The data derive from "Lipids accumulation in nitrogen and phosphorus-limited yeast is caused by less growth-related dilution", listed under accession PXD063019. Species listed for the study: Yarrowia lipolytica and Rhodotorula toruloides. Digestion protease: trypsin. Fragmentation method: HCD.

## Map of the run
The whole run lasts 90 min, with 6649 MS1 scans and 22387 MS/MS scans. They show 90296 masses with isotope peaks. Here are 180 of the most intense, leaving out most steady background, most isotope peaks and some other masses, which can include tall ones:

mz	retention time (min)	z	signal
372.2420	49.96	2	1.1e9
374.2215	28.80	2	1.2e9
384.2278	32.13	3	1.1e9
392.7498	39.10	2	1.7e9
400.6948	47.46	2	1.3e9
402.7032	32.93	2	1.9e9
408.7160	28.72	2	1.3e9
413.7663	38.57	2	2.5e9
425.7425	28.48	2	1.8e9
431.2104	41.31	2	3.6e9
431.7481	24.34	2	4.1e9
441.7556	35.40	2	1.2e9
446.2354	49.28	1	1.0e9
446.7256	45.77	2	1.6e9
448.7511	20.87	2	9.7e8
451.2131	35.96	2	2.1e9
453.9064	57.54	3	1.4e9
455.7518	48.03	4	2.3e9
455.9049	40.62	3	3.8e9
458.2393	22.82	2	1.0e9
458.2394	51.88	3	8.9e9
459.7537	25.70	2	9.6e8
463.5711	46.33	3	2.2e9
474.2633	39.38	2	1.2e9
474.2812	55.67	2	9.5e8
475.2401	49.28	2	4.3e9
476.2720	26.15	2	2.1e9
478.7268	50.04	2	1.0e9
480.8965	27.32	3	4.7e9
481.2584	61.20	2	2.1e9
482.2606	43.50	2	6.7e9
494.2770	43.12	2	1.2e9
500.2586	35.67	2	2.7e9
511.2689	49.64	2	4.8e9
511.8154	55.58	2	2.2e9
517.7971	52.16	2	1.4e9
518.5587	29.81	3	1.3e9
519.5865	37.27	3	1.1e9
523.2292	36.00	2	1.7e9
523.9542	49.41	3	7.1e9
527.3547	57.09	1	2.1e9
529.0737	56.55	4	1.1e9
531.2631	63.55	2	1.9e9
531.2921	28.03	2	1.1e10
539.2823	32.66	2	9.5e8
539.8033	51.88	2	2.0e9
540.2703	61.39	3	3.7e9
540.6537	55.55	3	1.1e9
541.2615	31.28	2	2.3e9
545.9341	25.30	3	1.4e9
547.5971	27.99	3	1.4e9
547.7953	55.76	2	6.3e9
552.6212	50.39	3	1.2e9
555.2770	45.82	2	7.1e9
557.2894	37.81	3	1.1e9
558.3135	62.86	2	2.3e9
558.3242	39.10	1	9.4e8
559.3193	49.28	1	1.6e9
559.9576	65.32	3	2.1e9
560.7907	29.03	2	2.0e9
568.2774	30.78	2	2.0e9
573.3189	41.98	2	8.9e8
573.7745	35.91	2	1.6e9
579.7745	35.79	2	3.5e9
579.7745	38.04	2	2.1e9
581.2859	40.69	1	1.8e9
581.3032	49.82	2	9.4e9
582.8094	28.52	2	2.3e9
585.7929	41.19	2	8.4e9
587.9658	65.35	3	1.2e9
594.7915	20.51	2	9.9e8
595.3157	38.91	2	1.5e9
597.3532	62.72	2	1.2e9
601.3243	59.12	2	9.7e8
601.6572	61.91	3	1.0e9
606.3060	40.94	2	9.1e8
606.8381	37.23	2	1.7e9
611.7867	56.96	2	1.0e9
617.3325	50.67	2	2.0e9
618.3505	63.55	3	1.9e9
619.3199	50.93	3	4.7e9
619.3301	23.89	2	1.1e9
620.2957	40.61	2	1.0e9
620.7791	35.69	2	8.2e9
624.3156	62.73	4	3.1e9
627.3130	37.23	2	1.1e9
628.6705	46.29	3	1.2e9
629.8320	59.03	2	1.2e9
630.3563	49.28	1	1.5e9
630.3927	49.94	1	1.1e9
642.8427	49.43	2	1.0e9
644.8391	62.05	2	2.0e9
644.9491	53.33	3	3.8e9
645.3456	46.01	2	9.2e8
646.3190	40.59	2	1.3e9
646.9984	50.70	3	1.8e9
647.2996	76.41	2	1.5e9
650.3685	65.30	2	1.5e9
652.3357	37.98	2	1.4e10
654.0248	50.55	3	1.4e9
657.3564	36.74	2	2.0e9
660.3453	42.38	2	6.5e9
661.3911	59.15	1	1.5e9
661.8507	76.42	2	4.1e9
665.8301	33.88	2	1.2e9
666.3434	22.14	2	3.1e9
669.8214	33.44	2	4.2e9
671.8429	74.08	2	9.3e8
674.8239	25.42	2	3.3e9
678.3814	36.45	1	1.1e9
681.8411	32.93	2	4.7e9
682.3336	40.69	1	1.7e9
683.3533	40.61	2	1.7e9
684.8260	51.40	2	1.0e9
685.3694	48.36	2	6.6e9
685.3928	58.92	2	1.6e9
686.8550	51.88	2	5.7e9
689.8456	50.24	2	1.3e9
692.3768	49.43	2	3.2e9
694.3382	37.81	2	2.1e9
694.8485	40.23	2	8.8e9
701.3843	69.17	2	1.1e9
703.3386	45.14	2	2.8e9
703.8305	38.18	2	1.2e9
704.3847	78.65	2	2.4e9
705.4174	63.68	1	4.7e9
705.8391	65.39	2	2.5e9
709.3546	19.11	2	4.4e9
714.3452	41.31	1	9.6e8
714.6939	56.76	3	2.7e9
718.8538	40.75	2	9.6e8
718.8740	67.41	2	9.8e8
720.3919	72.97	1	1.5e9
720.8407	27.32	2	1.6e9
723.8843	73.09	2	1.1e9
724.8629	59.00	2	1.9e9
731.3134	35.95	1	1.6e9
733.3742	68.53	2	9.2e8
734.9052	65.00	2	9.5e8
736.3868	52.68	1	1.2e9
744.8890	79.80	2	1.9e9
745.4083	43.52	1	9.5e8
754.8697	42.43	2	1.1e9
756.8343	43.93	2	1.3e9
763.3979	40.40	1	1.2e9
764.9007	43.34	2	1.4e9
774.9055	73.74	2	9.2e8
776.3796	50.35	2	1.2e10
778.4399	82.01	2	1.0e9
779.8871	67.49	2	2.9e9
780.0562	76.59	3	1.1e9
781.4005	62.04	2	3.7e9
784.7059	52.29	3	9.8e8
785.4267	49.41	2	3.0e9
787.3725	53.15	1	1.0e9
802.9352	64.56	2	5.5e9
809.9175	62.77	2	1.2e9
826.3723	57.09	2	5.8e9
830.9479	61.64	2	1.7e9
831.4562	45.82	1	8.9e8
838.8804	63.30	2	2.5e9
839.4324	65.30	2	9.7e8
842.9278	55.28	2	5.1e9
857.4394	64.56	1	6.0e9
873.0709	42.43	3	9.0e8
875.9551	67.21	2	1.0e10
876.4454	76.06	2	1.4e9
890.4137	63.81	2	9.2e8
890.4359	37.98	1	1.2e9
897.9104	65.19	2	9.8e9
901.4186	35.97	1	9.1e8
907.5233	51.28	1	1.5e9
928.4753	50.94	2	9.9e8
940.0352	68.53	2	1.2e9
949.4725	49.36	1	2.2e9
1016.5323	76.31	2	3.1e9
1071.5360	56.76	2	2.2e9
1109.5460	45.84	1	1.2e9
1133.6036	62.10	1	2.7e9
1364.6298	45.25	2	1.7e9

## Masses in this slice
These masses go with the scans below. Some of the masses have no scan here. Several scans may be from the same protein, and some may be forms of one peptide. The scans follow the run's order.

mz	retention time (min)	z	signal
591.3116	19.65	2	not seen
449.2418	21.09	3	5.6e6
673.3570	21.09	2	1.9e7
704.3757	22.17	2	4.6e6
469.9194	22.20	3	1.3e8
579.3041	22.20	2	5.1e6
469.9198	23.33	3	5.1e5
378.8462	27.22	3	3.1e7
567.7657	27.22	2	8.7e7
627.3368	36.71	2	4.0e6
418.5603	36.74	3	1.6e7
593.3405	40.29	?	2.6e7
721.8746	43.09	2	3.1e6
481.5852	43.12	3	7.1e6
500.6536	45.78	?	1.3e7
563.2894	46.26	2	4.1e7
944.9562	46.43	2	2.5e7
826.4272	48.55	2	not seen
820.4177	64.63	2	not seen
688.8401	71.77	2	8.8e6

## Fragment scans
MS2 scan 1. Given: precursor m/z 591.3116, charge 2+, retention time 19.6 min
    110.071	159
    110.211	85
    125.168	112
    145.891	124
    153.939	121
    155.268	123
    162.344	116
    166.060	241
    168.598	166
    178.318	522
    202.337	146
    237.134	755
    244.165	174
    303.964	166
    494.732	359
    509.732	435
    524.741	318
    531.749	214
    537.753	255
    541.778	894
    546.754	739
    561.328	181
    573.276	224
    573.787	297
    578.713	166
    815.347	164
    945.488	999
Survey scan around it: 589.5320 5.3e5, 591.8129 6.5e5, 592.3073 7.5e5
Peaks accounted for: immonium H (110.071) | b2 (237.134) | y2 (244.165) | y10²⁺ (541.778) | y9 (945.488)
Rank 1: VHGETIETAPK
How sure: highly likely
From: BY PROTMAP: gi|472581701|gb|EMS19424.1| aldehyde dehydrogenase, mitochondrial [Rhodosporidium toruloides NP11] gi|647398335|emb|CDR42149.1| RHTO0S06e10352g1_1 [Rhodosporidium toruloides] (FGENESH: predicted gene_3.594, A0A0K3CCJ4)

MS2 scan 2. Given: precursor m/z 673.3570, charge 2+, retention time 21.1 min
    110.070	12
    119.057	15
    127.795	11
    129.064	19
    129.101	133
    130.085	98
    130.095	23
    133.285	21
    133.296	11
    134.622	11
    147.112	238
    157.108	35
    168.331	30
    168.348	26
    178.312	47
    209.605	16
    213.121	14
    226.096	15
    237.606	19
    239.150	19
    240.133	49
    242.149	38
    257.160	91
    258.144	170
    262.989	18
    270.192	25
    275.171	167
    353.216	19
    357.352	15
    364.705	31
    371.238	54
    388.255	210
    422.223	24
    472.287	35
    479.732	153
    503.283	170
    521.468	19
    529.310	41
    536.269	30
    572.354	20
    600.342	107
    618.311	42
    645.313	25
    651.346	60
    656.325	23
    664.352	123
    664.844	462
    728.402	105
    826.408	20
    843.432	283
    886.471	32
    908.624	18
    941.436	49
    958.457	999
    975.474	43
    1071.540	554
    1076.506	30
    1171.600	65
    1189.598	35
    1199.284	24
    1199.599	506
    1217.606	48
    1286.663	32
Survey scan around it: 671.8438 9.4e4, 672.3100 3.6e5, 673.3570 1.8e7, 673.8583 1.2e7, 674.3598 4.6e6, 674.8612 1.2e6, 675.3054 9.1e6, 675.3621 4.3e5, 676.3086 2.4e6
Peaks accounted for: int(GA) (129.064) | y1-H2O (129.101) | y1-NH3 (130.085) | y1 (147.112) | int(LQ) (242.149) | y2-H2O (257.160) | y2-NH3 (258.144) | b2 (270.192) | y2 (275.171) | b7²⁺ (364.705) | b3 (371.238) | y3 (388.255) | b8²⁺ (422.223) | b4 (472.287) | b9²⁺ (479.732) | y4 (503.283) | b5 (529.310) | b10²⁺ (536.269) | a6 (572.354) | b6 (600.342) | y5 (618.311) | prec-H2O²⁺ (664.352) | prec-NH3²⁺ (664.844) | b7 (728.402) | b8-NH3 (826.408) | b8 (843.432) | b9-NH3 (941.436) | b9 (958.457) | y9 (975.474) | b10 (1071.540) | y10 (1076.506) | y11-H2O (1171.600) | y11 (1189.598) | b11 (1199.599)
Rank 1: RITTGAQDDLQK
How sure: almost certain
From: Proteophosphoglycan ppg4 (FGENESH: predicted gene_2.624, A0A0K3C7B6)

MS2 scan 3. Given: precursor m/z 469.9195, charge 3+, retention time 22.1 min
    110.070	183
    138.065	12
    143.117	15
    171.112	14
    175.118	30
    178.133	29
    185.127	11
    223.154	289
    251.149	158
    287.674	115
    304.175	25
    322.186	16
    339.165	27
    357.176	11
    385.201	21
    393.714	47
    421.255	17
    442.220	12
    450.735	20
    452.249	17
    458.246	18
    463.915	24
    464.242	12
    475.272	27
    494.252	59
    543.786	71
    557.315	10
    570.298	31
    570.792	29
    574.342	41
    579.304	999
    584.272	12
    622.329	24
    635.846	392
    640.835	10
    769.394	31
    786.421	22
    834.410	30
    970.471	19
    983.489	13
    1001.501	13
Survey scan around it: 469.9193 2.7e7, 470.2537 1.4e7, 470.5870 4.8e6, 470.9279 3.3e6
Peaks accounted for: immonium H (110.070) | int(AV-CO) (143.117) | int(AV) (171.112) | y1 (175.118) | int(IA) (185.127) | a2 (223.154) | b2 (251.149) | y5²⁺ (287.674) | b3-H2O (304.175) | b3 (322.186) | y7-NH3²⁺ (385.201) | y7²⁺ (393.714) | b4 (421.255) | y8-NH3²⁺ (442.220) | y8²⁺ (450.735) | y4-NH3 (458.246) | prec-H2O³⁺ (463.915) | prec-NH3³⁺ (464.242) | y4 (475.272) | y9²⁺ (494.252) | y10²⁺ (543.786) | y5-NH3 (557.315) | y11-H2O²⁺ (570.298) | y11-NH3²⁺ (570.792) | y5 (574.342) | y11²⁺ (579.304) | b6 (622.329) | y12²⁺ (635.846) | y7-NH3 (769.394) | y7 (786.421) | b8 (834.410) | y9-NH3 (970.471)
Rank 1: HIAVSNPDVSGRR
How sure: almost certain
From: Proteophosphoglycan ppg4 (FGENESH: predicted gene_2.624, A0A0K3C7B6)

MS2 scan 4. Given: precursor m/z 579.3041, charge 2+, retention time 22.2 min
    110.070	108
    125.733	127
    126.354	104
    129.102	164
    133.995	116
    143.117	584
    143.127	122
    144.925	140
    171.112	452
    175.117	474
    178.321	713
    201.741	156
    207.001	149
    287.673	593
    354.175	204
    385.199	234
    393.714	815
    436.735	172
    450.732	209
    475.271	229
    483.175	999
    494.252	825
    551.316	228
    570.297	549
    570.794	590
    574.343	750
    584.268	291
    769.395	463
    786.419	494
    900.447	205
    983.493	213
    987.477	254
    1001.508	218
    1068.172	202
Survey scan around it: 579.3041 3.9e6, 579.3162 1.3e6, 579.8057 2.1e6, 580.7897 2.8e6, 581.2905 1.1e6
Against scan 3, this peptide measures about 250.14 Da lighter. The two peak together, so the shorter may have broken off the longer in the ion source. Recurring here: that scan's y1, y4, y5, y5²⁺, y7, y7²⁺, y8²⁺ and y9²⁺. Shifted by that mass: scan 3's b4 to 171.112 (b2 here), b8 to 584.268 (b6 here).
Peaks accounted for: a2 (143.117) | b2 (171.112) | y1 (175.117) | y5²⁺ (287.673) | b4-H2O (354.175) | y7-NH3²⁺ (385.199) | y7²⁺ (393.714) | y8²⁺ (450.732) | y4 (475.271) | y9²⁺ (494.252) | prec-H2O²⁺ (570.297) | prec-NH3²⁺ (570.794) | y5 (574.343) | b6 (584.268) | y7-NH3 (769.395) | y7 (786.419) | y8 (900.447) | b10 (983.493)
Rank 1: AVSNPDVSGRR
How sure: almost certain
From: Proteophosphoglycan ppg4 (FGENESH: predicted gene_2.624, A0A0K3C7B6)

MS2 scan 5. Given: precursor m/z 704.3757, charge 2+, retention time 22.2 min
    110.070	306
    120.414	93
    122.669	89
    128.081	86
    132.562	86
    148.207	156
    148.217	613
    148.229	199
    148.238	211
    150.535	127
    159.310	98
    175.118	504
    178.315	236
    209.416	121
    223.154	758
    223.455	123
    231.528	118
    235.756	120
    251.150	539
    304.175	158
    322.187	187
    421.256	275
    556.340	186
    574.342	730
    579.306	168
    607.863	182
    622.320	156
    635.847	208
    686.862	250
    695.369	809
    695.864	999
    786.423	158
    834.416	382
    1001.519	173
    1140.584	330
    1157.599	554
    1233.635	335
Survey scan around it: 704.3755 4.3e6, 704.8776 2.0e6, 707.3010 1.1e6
Same neutral mass as scan 3, at another charge and at about the same time. Shared peaks include scan 3's b3, b4, b8, y1, y5, y7, y11²⁺ and y12²⁺.
Peaks accounted for: immonium H (110.070) | y1 (175.118) | a2 (223.154) | b2 (251.150) | b3-H2O (304.175) | b3 (322.187) | b4 (421.256) | y5 (574.342) | y11²⁺ (579.306) | y12²⁺ (635.847) | prec-H2O²⁺ (695.369) | prec-NH3²⁺ (695.864) | y7 (786.423) | b8 (834.416) | y11-NH3 (1140.584) | y11 (1157.599) | b12 (1233.635)
Rank 1: HIAVSNPDVSGRR
How sure: almost certain
From: Proteophosphoglycan ppg4 (FGENESH: predicted gene_2.624, A0A0K3C7B6)

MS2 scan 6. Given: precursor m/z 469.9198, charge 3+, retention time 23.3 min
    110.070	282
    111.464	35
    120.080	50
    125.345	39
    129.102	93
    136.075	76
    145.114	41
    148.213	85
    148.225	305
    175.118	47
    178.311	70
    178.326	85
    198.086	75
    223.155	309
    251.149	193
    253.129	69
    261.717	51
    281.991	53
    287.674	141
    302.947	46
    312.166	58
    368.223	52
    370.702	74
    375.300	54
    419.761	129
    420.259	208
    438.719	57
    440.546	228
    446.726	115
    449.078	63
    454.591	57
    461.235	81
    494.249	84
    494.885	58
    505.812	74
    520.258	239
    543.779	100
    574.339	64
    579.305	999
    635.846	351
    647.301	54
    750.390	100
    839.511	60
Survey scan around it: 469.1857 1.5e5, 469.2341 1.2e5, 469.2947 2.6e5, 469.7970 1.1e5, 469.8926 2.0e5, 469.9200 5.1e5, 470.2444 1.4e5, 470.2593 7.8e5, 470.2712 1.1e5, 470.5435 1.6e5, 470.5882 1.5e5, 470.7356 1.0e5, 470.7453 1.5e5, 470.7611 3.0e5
Same neutral mass as scan 5, at another charge. Recurring here: that scan's b2, y1, y5, y11²⁺ and y12²⁺.
Peaks accounted for: immonium H (110.070) | y1 (175.118) | a2 (223.155) | b2 (251.149) | y5²⁺ (287.674) | y9²⁺ (494.249) | y10²⁺ (543.779) | y5 (574.339) | y11²⁺ (579.305) | y12²⁺ (635.846)
Rank 1: HIAVSNPDVSGRR
How sure: almost certain
From: Proteophosphoglycan ppg4 (FGENESH: predicted gene_2.624, A0A0K3C7B6)

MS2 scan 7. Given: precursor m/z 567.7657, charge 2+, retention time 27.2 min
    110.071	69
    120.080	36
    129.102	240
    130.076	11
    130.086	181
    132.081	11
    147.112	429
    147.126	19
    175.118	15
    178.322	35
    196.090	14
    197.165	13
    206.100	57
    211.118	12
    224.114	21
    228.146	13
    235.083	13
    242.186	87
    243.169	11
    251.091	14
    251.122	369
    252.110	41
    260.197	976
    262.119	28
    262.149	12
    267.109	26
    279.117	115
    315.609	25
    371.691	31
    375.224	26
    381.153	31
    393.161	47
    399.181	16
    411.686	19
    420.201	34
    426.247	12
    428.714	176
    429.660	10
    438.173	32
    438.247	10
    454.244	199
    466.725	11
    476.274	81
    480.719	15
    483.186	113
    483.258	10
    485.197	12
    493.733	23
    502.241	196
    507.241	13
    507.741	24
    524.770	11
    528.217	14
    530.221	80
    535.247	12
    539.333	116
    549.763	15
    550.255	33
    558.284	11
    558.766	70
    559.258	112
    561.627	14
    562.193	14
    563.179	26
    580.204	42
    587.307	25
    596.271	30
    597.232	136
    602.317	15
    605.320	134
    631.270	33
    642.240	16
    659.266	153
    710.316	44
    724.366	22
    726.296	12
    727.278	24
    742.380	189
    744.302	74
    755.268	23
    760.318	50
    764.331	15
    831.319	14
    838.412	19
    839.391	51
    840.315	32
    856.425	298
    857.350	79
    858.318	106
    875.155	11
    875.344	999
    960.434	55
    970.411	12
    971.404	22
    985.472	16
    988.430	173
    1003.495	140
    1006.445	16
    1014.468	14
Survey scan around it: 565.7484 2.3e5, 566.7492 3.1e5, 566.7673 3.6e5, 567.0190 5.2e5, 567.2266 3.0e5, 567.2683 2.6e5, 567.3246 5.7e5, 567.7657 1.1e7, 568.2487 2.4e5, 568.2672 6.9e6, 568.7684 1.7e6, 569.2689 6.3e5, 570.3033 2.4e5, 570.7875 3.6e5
Peaks accounted for: immonium H (110.071) | immonium F (120.080) | y1-H2O (129.102) | y1-NH3 (130.086) | y1 (147.112) | int(NH-CO) (224.114) | y2-H2O (242.186) | y2-NH3 (243.169) | a2 (251.122) | int(NH) (252.110) | y2 (260.197) | int(FN) (262.119) | int(HE) (267.109) | b2 (279.117) | y6²⁺ (371.691) | y3 (375.224) | int(NHE) (381.153) | b3 (393.161) | int(FNH) (399.181) | y7-NH3²⁺ (420.201) | y7²⁺ (428.714) | b7-NH3²⁺ (429.660) | b7²⁺ (438.173) | y4 (476.274) | int(HETD) (483.186) | y8-NH3²⁺ (493.733) | y8²⁺ (502.241) | b4 (530.221) | prec-H2O²⁺ (558.766) | prec-NH3²⁺ (559.258) | y5-H2O (587.307) | y5 (605.320) | a5 (631.270) | b5-NH3 (642.240) | b5 (659.266) | y6-H2O (724.366) | y6 (742.380) | b6 (760.318) | y7-H2O (838.412) | y7-NH3 (839.391) | y7 (856.425) | b7-NH3 (858.318) | b7 (875.344) | a8 (960.434) | b8-H2O (970.411) | b8-NH3 (971.404) | y8-H2O (985.472) | b8 (988.430) | y8 (1003.495)
Rank 1: MFNHETDIK
How sure: almost certain
From: Proteophosphoglycan ppg4 (FGENESH: predicted gene_2.624, A0A0K3C7B6)

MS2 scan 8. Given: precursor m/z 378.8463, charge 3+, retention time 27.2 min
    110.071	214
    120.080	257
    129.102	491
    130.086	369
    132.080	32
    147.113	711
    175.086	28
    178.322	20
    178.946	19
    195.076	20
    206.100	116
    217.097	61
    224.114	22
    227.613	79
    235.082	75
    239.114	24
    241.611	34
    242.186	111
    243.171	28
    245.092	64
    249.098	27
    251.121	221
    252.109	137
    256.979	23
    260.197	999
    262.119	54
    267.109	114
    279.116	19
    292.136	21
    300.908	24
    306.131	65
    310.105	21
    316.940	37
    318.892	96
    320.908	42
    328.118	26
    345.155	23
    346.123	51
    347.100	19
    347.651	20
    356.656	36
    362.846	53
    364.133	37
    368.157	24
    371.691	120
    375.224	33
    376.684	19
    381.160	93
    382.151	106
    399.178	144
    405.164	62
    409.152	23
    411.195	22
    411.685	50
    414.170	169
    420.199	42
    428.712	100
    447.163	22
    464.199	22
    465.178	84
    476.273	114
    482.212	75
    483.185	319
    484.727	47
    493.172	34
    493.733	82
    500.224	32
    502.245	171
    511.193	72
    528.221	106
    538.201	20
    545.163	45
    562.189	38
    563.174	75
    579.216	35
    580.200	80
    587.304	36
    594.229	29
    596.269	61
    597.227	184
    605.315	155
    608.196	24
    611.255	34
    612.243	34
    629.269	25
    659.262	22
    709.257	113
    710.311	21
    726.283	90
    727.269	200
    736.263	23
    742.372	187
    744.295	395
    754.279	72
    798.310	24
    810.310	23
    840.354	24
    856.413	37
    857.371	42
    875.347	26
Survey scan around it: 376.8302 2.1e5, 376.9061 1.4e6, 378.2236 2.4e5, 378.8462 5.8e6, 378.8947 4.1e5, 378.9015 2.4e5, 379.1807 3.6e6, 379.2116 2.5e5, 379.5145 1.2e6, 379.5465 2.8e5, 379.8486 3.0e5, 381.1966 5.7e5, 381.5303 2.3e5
The same neutral mass as scan 7, at another charge and at about the same time. Shared peaks include scan 7's y3, y4, y5, y6, y6²⁺, y7, y7²⁺ and y8²⁺.
Peaks accounted for: immonium H (110.071) | immonium F (120.080) | y1-H2O (129.102) | y1-NH3 (130.086) | y1 (147.113) | int(NH-CO) (224.114) | int(HE-CO) (239.114) | y2-H2O (242.186) | y2-NH3 (243.171) | int(HE-H2O) (249.098) | a2 (251.121) | int(NH) (252.109) | y2 (260.197) | int(FN) (262.119) | int(HE) (267.109) | b2 (279.116) | int(ETD) (346.123) | int(HET) (368.157) | y6²⁺ (371.691) | y3 (375.224) | int(FNH) (399.178) | y7-NH3²⁺ (420.199) | y7²⁺ (428.712) | y4 (476.273) | int(HETD) (483.185) | y8-NH3²⁺ (493.733) | y8²⁺ (502.245) | int(FNHE) (528.221) | y5-H2O (587.304) | y5 (605.315) | b5 (659.262) | y6 (742.372) | y7 (856.413)
Rank 1: MFNHETDIK
How sure: almost certain
From: Proteophosphoglycan ppg4 (FGENESH: predicted gene_2.624, A0A0K3C7B6)

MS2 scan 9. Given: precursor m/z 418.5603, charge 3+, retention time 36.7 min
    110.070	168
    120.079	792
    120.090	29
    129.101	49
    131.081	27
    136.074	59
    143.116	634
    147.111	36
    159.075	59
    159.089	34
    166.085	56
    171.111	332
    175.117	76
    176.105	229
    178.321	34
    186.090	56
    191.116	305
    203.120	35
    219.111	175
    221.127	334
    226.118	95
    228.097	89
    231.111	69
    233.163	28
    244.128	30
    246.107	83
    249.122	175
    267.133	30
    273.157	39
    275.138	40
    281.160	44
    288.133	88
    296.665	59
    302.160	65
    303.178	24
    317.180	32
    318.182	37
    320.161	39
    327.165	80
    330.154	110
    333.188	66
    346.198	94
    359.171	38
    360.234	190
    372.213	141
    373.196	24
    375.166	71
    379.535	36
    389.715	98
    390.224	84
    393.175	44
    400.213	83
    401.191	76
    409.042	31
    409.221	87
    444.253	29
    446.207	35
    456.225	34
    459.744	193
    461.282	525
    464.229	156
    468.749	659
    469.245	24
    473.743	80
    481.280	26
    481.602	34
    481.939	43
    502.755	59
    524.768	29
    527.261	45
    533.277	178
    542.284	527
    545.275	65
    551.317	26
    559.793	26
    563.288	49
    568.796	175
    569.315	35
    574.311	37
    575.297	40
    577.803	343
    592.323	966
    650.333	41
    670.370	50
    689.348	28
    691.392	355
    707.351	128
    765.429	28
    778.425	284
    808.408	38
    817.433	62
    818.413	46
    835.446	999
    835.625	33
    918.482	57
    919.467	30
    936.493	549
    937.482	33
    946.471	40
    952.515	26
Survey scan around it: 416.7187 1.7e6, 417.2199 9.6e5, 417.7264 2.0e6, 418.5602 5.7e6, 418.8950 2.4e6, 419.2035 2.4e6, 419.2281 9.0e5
Peaks accounted for: immonium F (120.079) | y1-H2O (129.101) | int(TG-CO) (131.081) | a2 (143.116) | y1 (147.111) | int(TG) (159.075) | b2 (171.111) | int(AF-CO) (191.116) | int(AF) (219.111) | int(FT-CO) (221.127) | int(GSV-H2O) (226.118) | int(TGS-H2O) (228.097) | int(FT-H2O) (231.111) | int(GSV) (244.128) | int(TGS) (246.107) | int(FT) (249.122) | y5²⁺ (296.665) | b3 (318.182) | int(AFT) (320.161) | y6²⁺ (346.198) | y3 (360.234) | int(GSVM) (375.166) | y7²⁺ (389.715) | int(FTGS) (393.175) | y8-H2O²⁺ (409.221) | y4-NH3 (444.253) | y9-H2O²⁺ (459.744) | y4 (461.282) | y9²⁺ (468.749) | y10-H2O²⁺ (533.277) | y10²⁺ (542.284) | b6-H2O (545.275) | y11-H2O²⁺ (568.796) | y5-H2O (574.311) | y5-NH3 (575.297) | y11²⁺ (577.803) | y5 (592.323) | y6 (691.392) | y7 (778.425) | y8-H2O (817.433) | y8-NH3 (818.413) | y8 (835.446) | y9-H2O (918.482) | y9-NH3 (919.467) | y9 (936.493)
Rank 1: VAFTGSVMTGRK
How sure: almost certain
From: BY PROTMAP: gi|472581701|gb|EMS19424.1| aldehyde dehydrogenase, mitochondrial [Rhodosporidium toruloides NP11] gi|647398335|emb|CDR42149.1| RHTO0S06e10352g1_1 [Rhodosporidium toruloides] (FGENESH: predicted gene_3.594, A0A0K3CCJ4)

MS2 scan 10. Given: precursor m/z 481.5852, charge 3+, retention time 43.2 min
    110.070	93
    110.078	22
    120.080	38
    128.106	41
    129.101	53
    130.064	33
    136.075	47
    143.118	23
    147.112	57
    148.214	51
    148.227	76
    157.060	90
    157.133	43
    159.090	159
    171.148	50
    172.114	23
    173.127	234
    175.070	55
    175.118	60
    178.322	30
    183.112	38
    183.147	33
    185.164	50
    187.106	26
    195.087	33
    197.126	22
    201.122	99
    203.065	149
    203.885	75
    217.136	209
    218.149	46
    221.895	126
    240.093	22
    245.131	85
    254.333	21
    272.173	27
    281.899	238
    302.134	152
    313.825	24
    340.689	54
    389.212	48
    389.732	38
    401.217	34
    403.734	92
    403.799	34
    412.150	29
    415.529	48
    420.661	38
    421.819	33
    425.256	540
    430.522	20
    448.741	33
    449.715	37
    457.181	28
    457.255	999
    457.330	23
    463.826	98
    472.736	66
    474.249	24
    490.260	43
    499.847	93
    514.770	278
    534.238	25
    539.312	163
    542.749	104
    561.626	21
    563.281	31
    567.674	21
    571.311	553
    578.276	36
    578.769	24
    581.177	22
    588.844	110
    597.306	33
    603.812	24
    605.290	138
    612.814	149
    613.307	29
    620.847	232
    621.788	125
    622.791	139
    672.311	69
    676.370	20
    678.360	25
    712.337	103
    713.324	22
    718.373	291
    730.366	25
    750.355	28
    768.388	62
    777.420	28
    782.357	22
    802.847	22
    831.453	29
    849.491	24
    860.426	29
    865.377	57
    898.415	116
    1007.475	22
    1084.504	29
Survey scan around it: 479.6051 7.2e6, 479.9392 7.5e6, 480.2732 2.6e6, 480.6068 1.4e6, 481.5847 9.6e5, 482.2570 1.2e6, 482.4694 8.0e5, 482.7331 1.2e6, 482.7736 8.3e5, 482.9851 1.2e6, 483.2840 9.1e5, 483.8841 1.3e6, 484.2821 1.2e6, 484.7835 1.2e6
Peaks accounted for: a2 (175.070) | y1 (175.118) | b2 (203.065) | b3 (302.134) | y8-CH4SO²⁺ (425.256) | y8-NH3²⁺ (448.741) | y8²⁺ (457.255) | y9²⁺ (514.770) | y10-CH4SO²⁺ (539.312) | y10²⁺ (571.311) | y11-CH4SO²⁺ (588.844) | b11-H2O²⁺ (597.306) | y11²⁺ (620.847) | y12²⁺ (678.360)
Rank 1: SDVLDPALM[+15.9949]RPGR
How sure: almost certain
From: Proteophosphoglycan ppg4 (FGENESH: predicted gene_2.624, A0A0K3C7B6)

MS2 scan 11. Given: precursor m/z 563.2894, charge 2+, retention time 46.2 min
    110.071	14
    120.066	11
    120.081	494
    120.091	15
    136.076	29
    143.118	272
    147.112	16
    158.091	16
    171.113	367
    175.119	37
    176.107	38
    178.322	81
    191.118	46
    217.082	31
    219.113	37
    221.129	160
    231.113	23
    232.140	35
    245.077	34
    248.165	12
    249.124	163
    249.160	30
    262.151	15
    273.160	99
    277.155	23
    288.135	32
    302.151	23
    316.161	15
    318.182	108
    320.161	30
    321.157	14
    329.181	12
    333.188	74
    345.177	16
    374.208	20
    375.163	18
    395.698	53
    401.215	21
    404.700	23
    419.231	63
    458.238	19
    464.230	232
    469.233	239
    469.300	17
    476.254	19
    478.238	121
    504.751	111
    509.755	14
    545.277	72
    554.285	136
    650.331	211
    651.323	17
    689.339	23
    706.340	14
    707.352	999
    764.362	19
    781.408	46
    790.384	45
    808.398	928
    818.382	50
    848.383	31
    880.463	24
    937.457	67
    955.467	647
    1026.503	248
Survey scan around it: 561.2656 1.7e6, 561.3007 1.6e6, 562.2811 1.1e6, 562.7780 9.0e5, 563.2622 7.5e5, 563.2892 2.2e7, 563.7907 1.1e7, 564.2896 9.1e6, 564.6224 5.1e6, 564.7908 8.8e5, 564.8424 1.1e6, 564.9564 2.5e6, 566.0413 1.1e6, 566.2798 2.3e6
Relative to scan 9, this peptide measures about 128.09 Da lighter. The peaks in common include scan 9's b2 and b3. Moved by the same mass: that scan's y3 to 232.140 (y2 here), y4 to 333.188 (y3 here), y5 to 464.230 (y4 here), y7 to 650.331 (y6 here), y8 to 707.352 (y7 here).
Peaks accounted for: immonium F (120.081) | a2 (143.118) | y1-NH3 (158.091) | b2 (171.113) | y1 (175.119) | int(AF-CO) (191.118) | int(AF) (219.113) | int(FT-CO) (221.129) | int(FT-H2O) (231.113) | y2 (232.140) | int(FT) (249.124) | int(AFT-H2O) (302.151) | y3-NH3 (316.161) | b3 (318.182) | int(AFT) (320.161) | y3 (333.188) | y7-H2O²⁺ (345.177) | y8-H2O²⁺ (395.698) | b4-H2O (401.215) | y8²⁺ (404.700) | b4 (419.231) | b5-H2O (458.238) | y4 (464.230) | y9-H2O²⁺ (469.233) | b5 (476.254) | y9²⁺ (478.238) | y10-H2O²⁺ (504.751) | b6-H2O (545.277) | prec-H2O²⁺ (554.285) | y6 (650.331) | y7-H2O (689.339) | y7 (707.352) | y8-H2O (790.384) | y8 (808.398) | y9-H2O (937.457) | y9 (955.467) | y10 (1026.503)
Rank 1: VAFTGSVMTGR
How sure: almost certain
From: BY PROTMAP: gi|472581701|gb|EMS19424.1| aldehyde dehydrogenase, mitochondrial [Rhodosporidium toruloides NP11] gi|647398335|emb|CDR42149.1| RHTO0S06e10352g1_1 [Rhodosporidium toruloides] (FGENESH: predicted gene_3.594, A0A0K3CCJ4)

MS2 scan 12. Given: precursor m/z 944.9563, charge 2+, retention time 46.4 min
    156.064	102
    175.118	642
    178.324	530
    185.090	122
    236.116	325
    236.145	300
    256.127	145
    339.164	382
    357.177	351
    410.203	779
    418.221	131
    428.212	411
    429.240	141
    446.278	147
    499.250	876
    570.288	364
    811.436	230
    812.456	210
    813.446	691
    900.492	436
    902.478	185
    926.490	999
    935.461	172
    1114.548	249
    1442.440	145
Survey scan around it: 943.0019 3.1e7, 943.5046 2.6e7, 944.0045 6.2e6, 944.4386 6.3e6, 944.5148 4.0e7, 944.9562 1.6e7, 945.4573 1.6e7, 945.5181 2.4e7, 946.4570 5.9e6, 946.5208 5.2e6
Peaks accounted for: none
Rank 1: no reliable match

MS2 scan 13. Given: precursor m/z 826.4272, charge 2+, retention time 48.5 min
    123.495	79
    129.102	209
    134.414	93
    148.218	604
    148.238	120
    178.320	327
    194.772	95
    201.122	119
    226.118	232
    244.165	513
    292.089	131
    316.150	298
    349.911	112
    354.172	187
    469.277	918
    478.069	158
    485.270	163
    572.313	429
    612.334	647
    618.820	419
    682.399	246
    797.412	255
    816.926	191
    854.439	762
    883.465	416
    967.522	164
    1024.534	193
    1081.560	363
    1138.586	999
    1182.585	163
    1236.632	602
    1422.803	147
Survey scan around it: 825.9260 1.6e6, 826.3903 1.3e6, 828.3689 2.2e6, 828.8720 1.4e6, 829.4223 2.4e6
Peaks accounted for: a2 (129.102) | int(PQ) (226.118) | y2 (244.165) | y4 (469.277) | b10 (797.412) | prec-H2O²⁺ (816.926) | b11 (854.439) | y9 (967.522) | y10 (1024.534) | y11 (1081.560) | y12 (1138.586) | b14 (1182.585)
Rank 1: GVEGGLGGGIGNDVPQPK at M+1
How sure: highly likely
From: Proteophosphoglycan ppg4 (FGENESH: predicted gene_2.624, A0A0K3C7B6) (or a close relative)

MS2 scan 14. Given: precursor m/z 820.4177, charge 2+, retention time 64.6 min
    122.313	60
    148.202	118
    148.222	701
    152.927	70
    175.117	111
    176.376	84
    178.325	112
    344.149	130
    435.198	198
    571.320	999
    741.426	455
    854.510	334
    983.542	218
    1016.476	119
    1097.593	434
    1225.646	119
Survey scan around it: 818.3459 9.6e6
Peaks accounted for: y1 (175.117) | b3 (344.149) | y5 (571.320) | y7 (741.426) | y8 (854.510) | y9 (983.542) | y10 (1097.593) | y11 (1225.646)
Rank 1: LDDAQNELGIPLGER
How sure: almost certain
From: Proteophosphoglycan ppg4 (FGENESH: predicted gene_2.624, A0A0K3C7B6)

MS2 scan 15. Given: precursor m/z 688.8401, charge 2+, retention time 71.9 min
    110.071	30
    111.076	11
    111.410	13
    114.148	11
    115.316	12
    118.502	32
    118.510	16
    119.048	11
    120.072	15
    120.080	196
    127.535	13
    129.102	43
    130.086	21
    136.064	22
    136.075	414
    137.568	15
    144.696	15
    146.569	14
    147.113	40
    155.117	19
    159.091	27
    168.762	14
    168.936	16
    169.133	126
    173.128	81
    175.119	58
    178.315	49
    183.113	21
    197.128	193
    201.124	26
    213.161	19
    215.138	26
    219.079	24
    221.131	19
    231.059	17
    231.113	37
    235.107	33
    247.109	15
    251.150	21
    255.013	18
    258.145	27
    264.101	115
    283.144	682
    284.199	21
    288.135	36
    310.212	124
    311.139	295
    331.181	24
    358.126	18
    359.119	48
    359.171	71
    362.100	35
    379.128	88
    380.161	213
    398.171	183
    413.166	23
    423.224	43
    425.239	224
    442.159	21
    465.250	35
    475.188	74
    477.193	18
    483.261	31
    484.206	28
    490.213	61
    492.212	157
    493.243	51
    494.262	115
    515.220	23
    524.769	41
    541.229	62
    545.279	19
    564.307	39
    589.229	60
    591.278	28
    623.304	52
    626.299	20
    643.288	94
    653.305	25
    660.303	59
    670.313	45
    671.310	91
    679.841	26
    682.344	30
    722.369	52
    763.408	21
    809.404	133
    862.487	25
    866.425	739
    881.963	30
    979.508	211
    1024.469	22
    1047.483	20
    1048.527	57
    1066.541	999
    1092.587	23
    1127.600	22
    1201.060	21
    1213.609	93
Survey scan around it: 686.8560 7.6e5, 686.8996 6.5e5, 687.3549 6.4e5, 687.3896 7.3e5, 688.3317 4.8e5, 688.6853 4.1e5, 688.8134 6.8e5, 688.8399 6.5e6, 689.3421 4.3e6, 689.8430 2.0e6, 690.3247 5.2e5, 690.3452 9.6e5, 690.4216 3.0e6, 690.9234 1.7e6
Peaks accounted for: immonium F (120.080) | y1-H2O (129.102) | y1-NH3 (130.086) | immonium Y (136.075) | y1 (147.113) | int(SI-CO) (173.128) | int(SI-H2O) (183.113) | int(SI) (201.124) | int(FS) (235.107) | y2-H2O (258.145) | a2 (283.144) | b2 (311.139) | b3-H2O (380.161) | b3 (398.171) | y3 (423.224) | b4-H2O (493.243) | y4 (494.262) | y10-H2O²⁺ (524.769) | y5 (623.304) | prec-H2O²⁺ (679.841) | y6 (722.369) | y7 (809.404) | y8 (866.425) | y9 (979.508) | y10-H2O (1048.527) | y10 (1066.541) | y11 (1213.609)
Rank 1: YFSIGSVEAFEK
How sure: almost certain
From: Proteophosphoglycan ppg4 (FGENESH: predicted gene_2.624, A0A0K3C7B6)

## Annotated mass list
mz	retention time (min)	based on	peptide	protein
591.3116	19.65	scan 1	VHGETIETAPK	BY PROTMAP: gi|472581701|gb|EMS19424.1| aldehyde dehydrogenase, mitochondrial [Rhodosporidium toruloides NP11] gi|647398335|emb|CDR42149.1| RHTO0S06e10352g1_1 [Rhodosporidium toruloides] (A0A0K3CCJ4)
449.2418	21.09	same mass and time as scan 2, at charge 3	RITTGAQDDLQK	Proteophosphoglycan ppg4 (A0A0K3C7B6)
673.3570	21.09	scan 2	RITTGAQDDLQK	Proteophosphoglycan ppg4 (A0A0K3C7B6)
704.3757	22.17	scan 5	HIAVSNPDVSGRR	Proteophosphoglycan ppg4 (A0A0K3C7B6)
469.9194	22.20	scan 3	HIAVSNPDVSGRR	Proteophosphoglycan ppg4 (A0A0K3C7B6)
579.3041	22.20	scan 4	AVSNPDVSGRR	Proteophosphoglycan ppg4 (A0A0K3C7B6)
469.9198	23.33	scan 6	HIAVSNPDVSGRR	Proteophosphoglycan ppg4 (A0A0K3C7B6)
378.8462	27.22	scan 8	MFNHETDIK	Proteophosphoglycan ppg4 (A0A0K3C7B6)
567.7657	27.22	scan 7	MFNHETDIK	Proteophosphoglycan ppg4 (A0A0K3C7B6)
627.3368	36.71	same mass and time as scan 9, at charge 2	VAFTGSVMTGRK	BY PROTMAP: gi|472581701|gb|EMS19424.1| aldehyde dehydrogenase, mitochondrial [Rhodosporidium toruloides NP11] gi|647398335|emb|CDR42149.1| RHTO0S06e10352g1_1 [Rhodosporidium toruloides] (A0A0K3CCJ4)
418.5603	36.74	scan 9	VAFTGSVMTGRK	BY PROTMAP: gi|472581701|gb|EMS19424.1| aldehyde dehydrogenase, mitochondrial [Rhodosporidium toruloides NP11] gi|647398335|emb|CDR42149.1| RHTO0S06e10352g1_1 [Rhodosporidium toruloides] (A0A0K3CCJ4)
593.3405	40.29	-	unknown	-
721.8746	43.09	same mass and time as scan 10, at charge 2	SDVLDPALM[+15.9949]RPGR	Proteophosphoglycan ppg4 (A0A0K3C7B6)
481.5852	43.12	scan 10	SDVLDPALM[+15.9949]RPGR	Proteophosphoglycan ppg4 (A0A0K3C7B6)
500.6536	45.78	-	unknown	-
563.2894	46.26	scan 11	VAFTGSVMTGR	BY PROTMAP: gi|472581701|gb|EMS19424.1| aldehyde dehydrogenase, mitochondrial [Rhodosporidium toruloides NP11] gi|647398335|emb|CDR42149.1| RHTO0S06e10352g1_1 [Rhodosporidium toruloides] (A0A0K3CCJ4)
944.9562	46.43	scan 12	unknown	-
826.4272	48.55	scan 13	GVEGGLGGGIGNDVPQPK at M+1	Proteophosphoglycan ppg4 (A0A0K3C7B6) (or a close relative)
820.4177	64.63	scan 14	LDDAQNELGIPLGER	Proteophosphoglycan ppg4 (A0A0K3C7B6)
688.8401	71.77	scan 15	YFSIGSVEAFEK	Proteophosphoglycan ppg4 (A0A0K3C7B6)

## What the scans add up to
- Scans 1, 9 and 11: 3 peptides of BY PROTMAP: gi|472581701|gb|EMS19424.1| aldehyde dehydrogenase, mitochondrial [Rhodosporidium toruloides NP11] gi|647398335|emb|CDR42149.1| RHTO0S06e10352g1_1 [Rhodosporidium toruloides] (FGENESH: predicted gene_3.594, A0A0K3CCJ4). These scans cover residues 174-184 and 277-288 of its 541 residues.
- Scans 2, 3, 4, 5, 6, 7, 8, 10, 13, 14 and 15: 8 peptides of Proteophosphoglycan ppg4 (FGENESH: predicted gene_2.624, A0A0K3C7B6). These scans cover residues 229-240, 242-256, 325-333, 486-498, 502-514, 793-804 and 927-944 of its 955 residues. 1 of the peptides could also come from a close relative.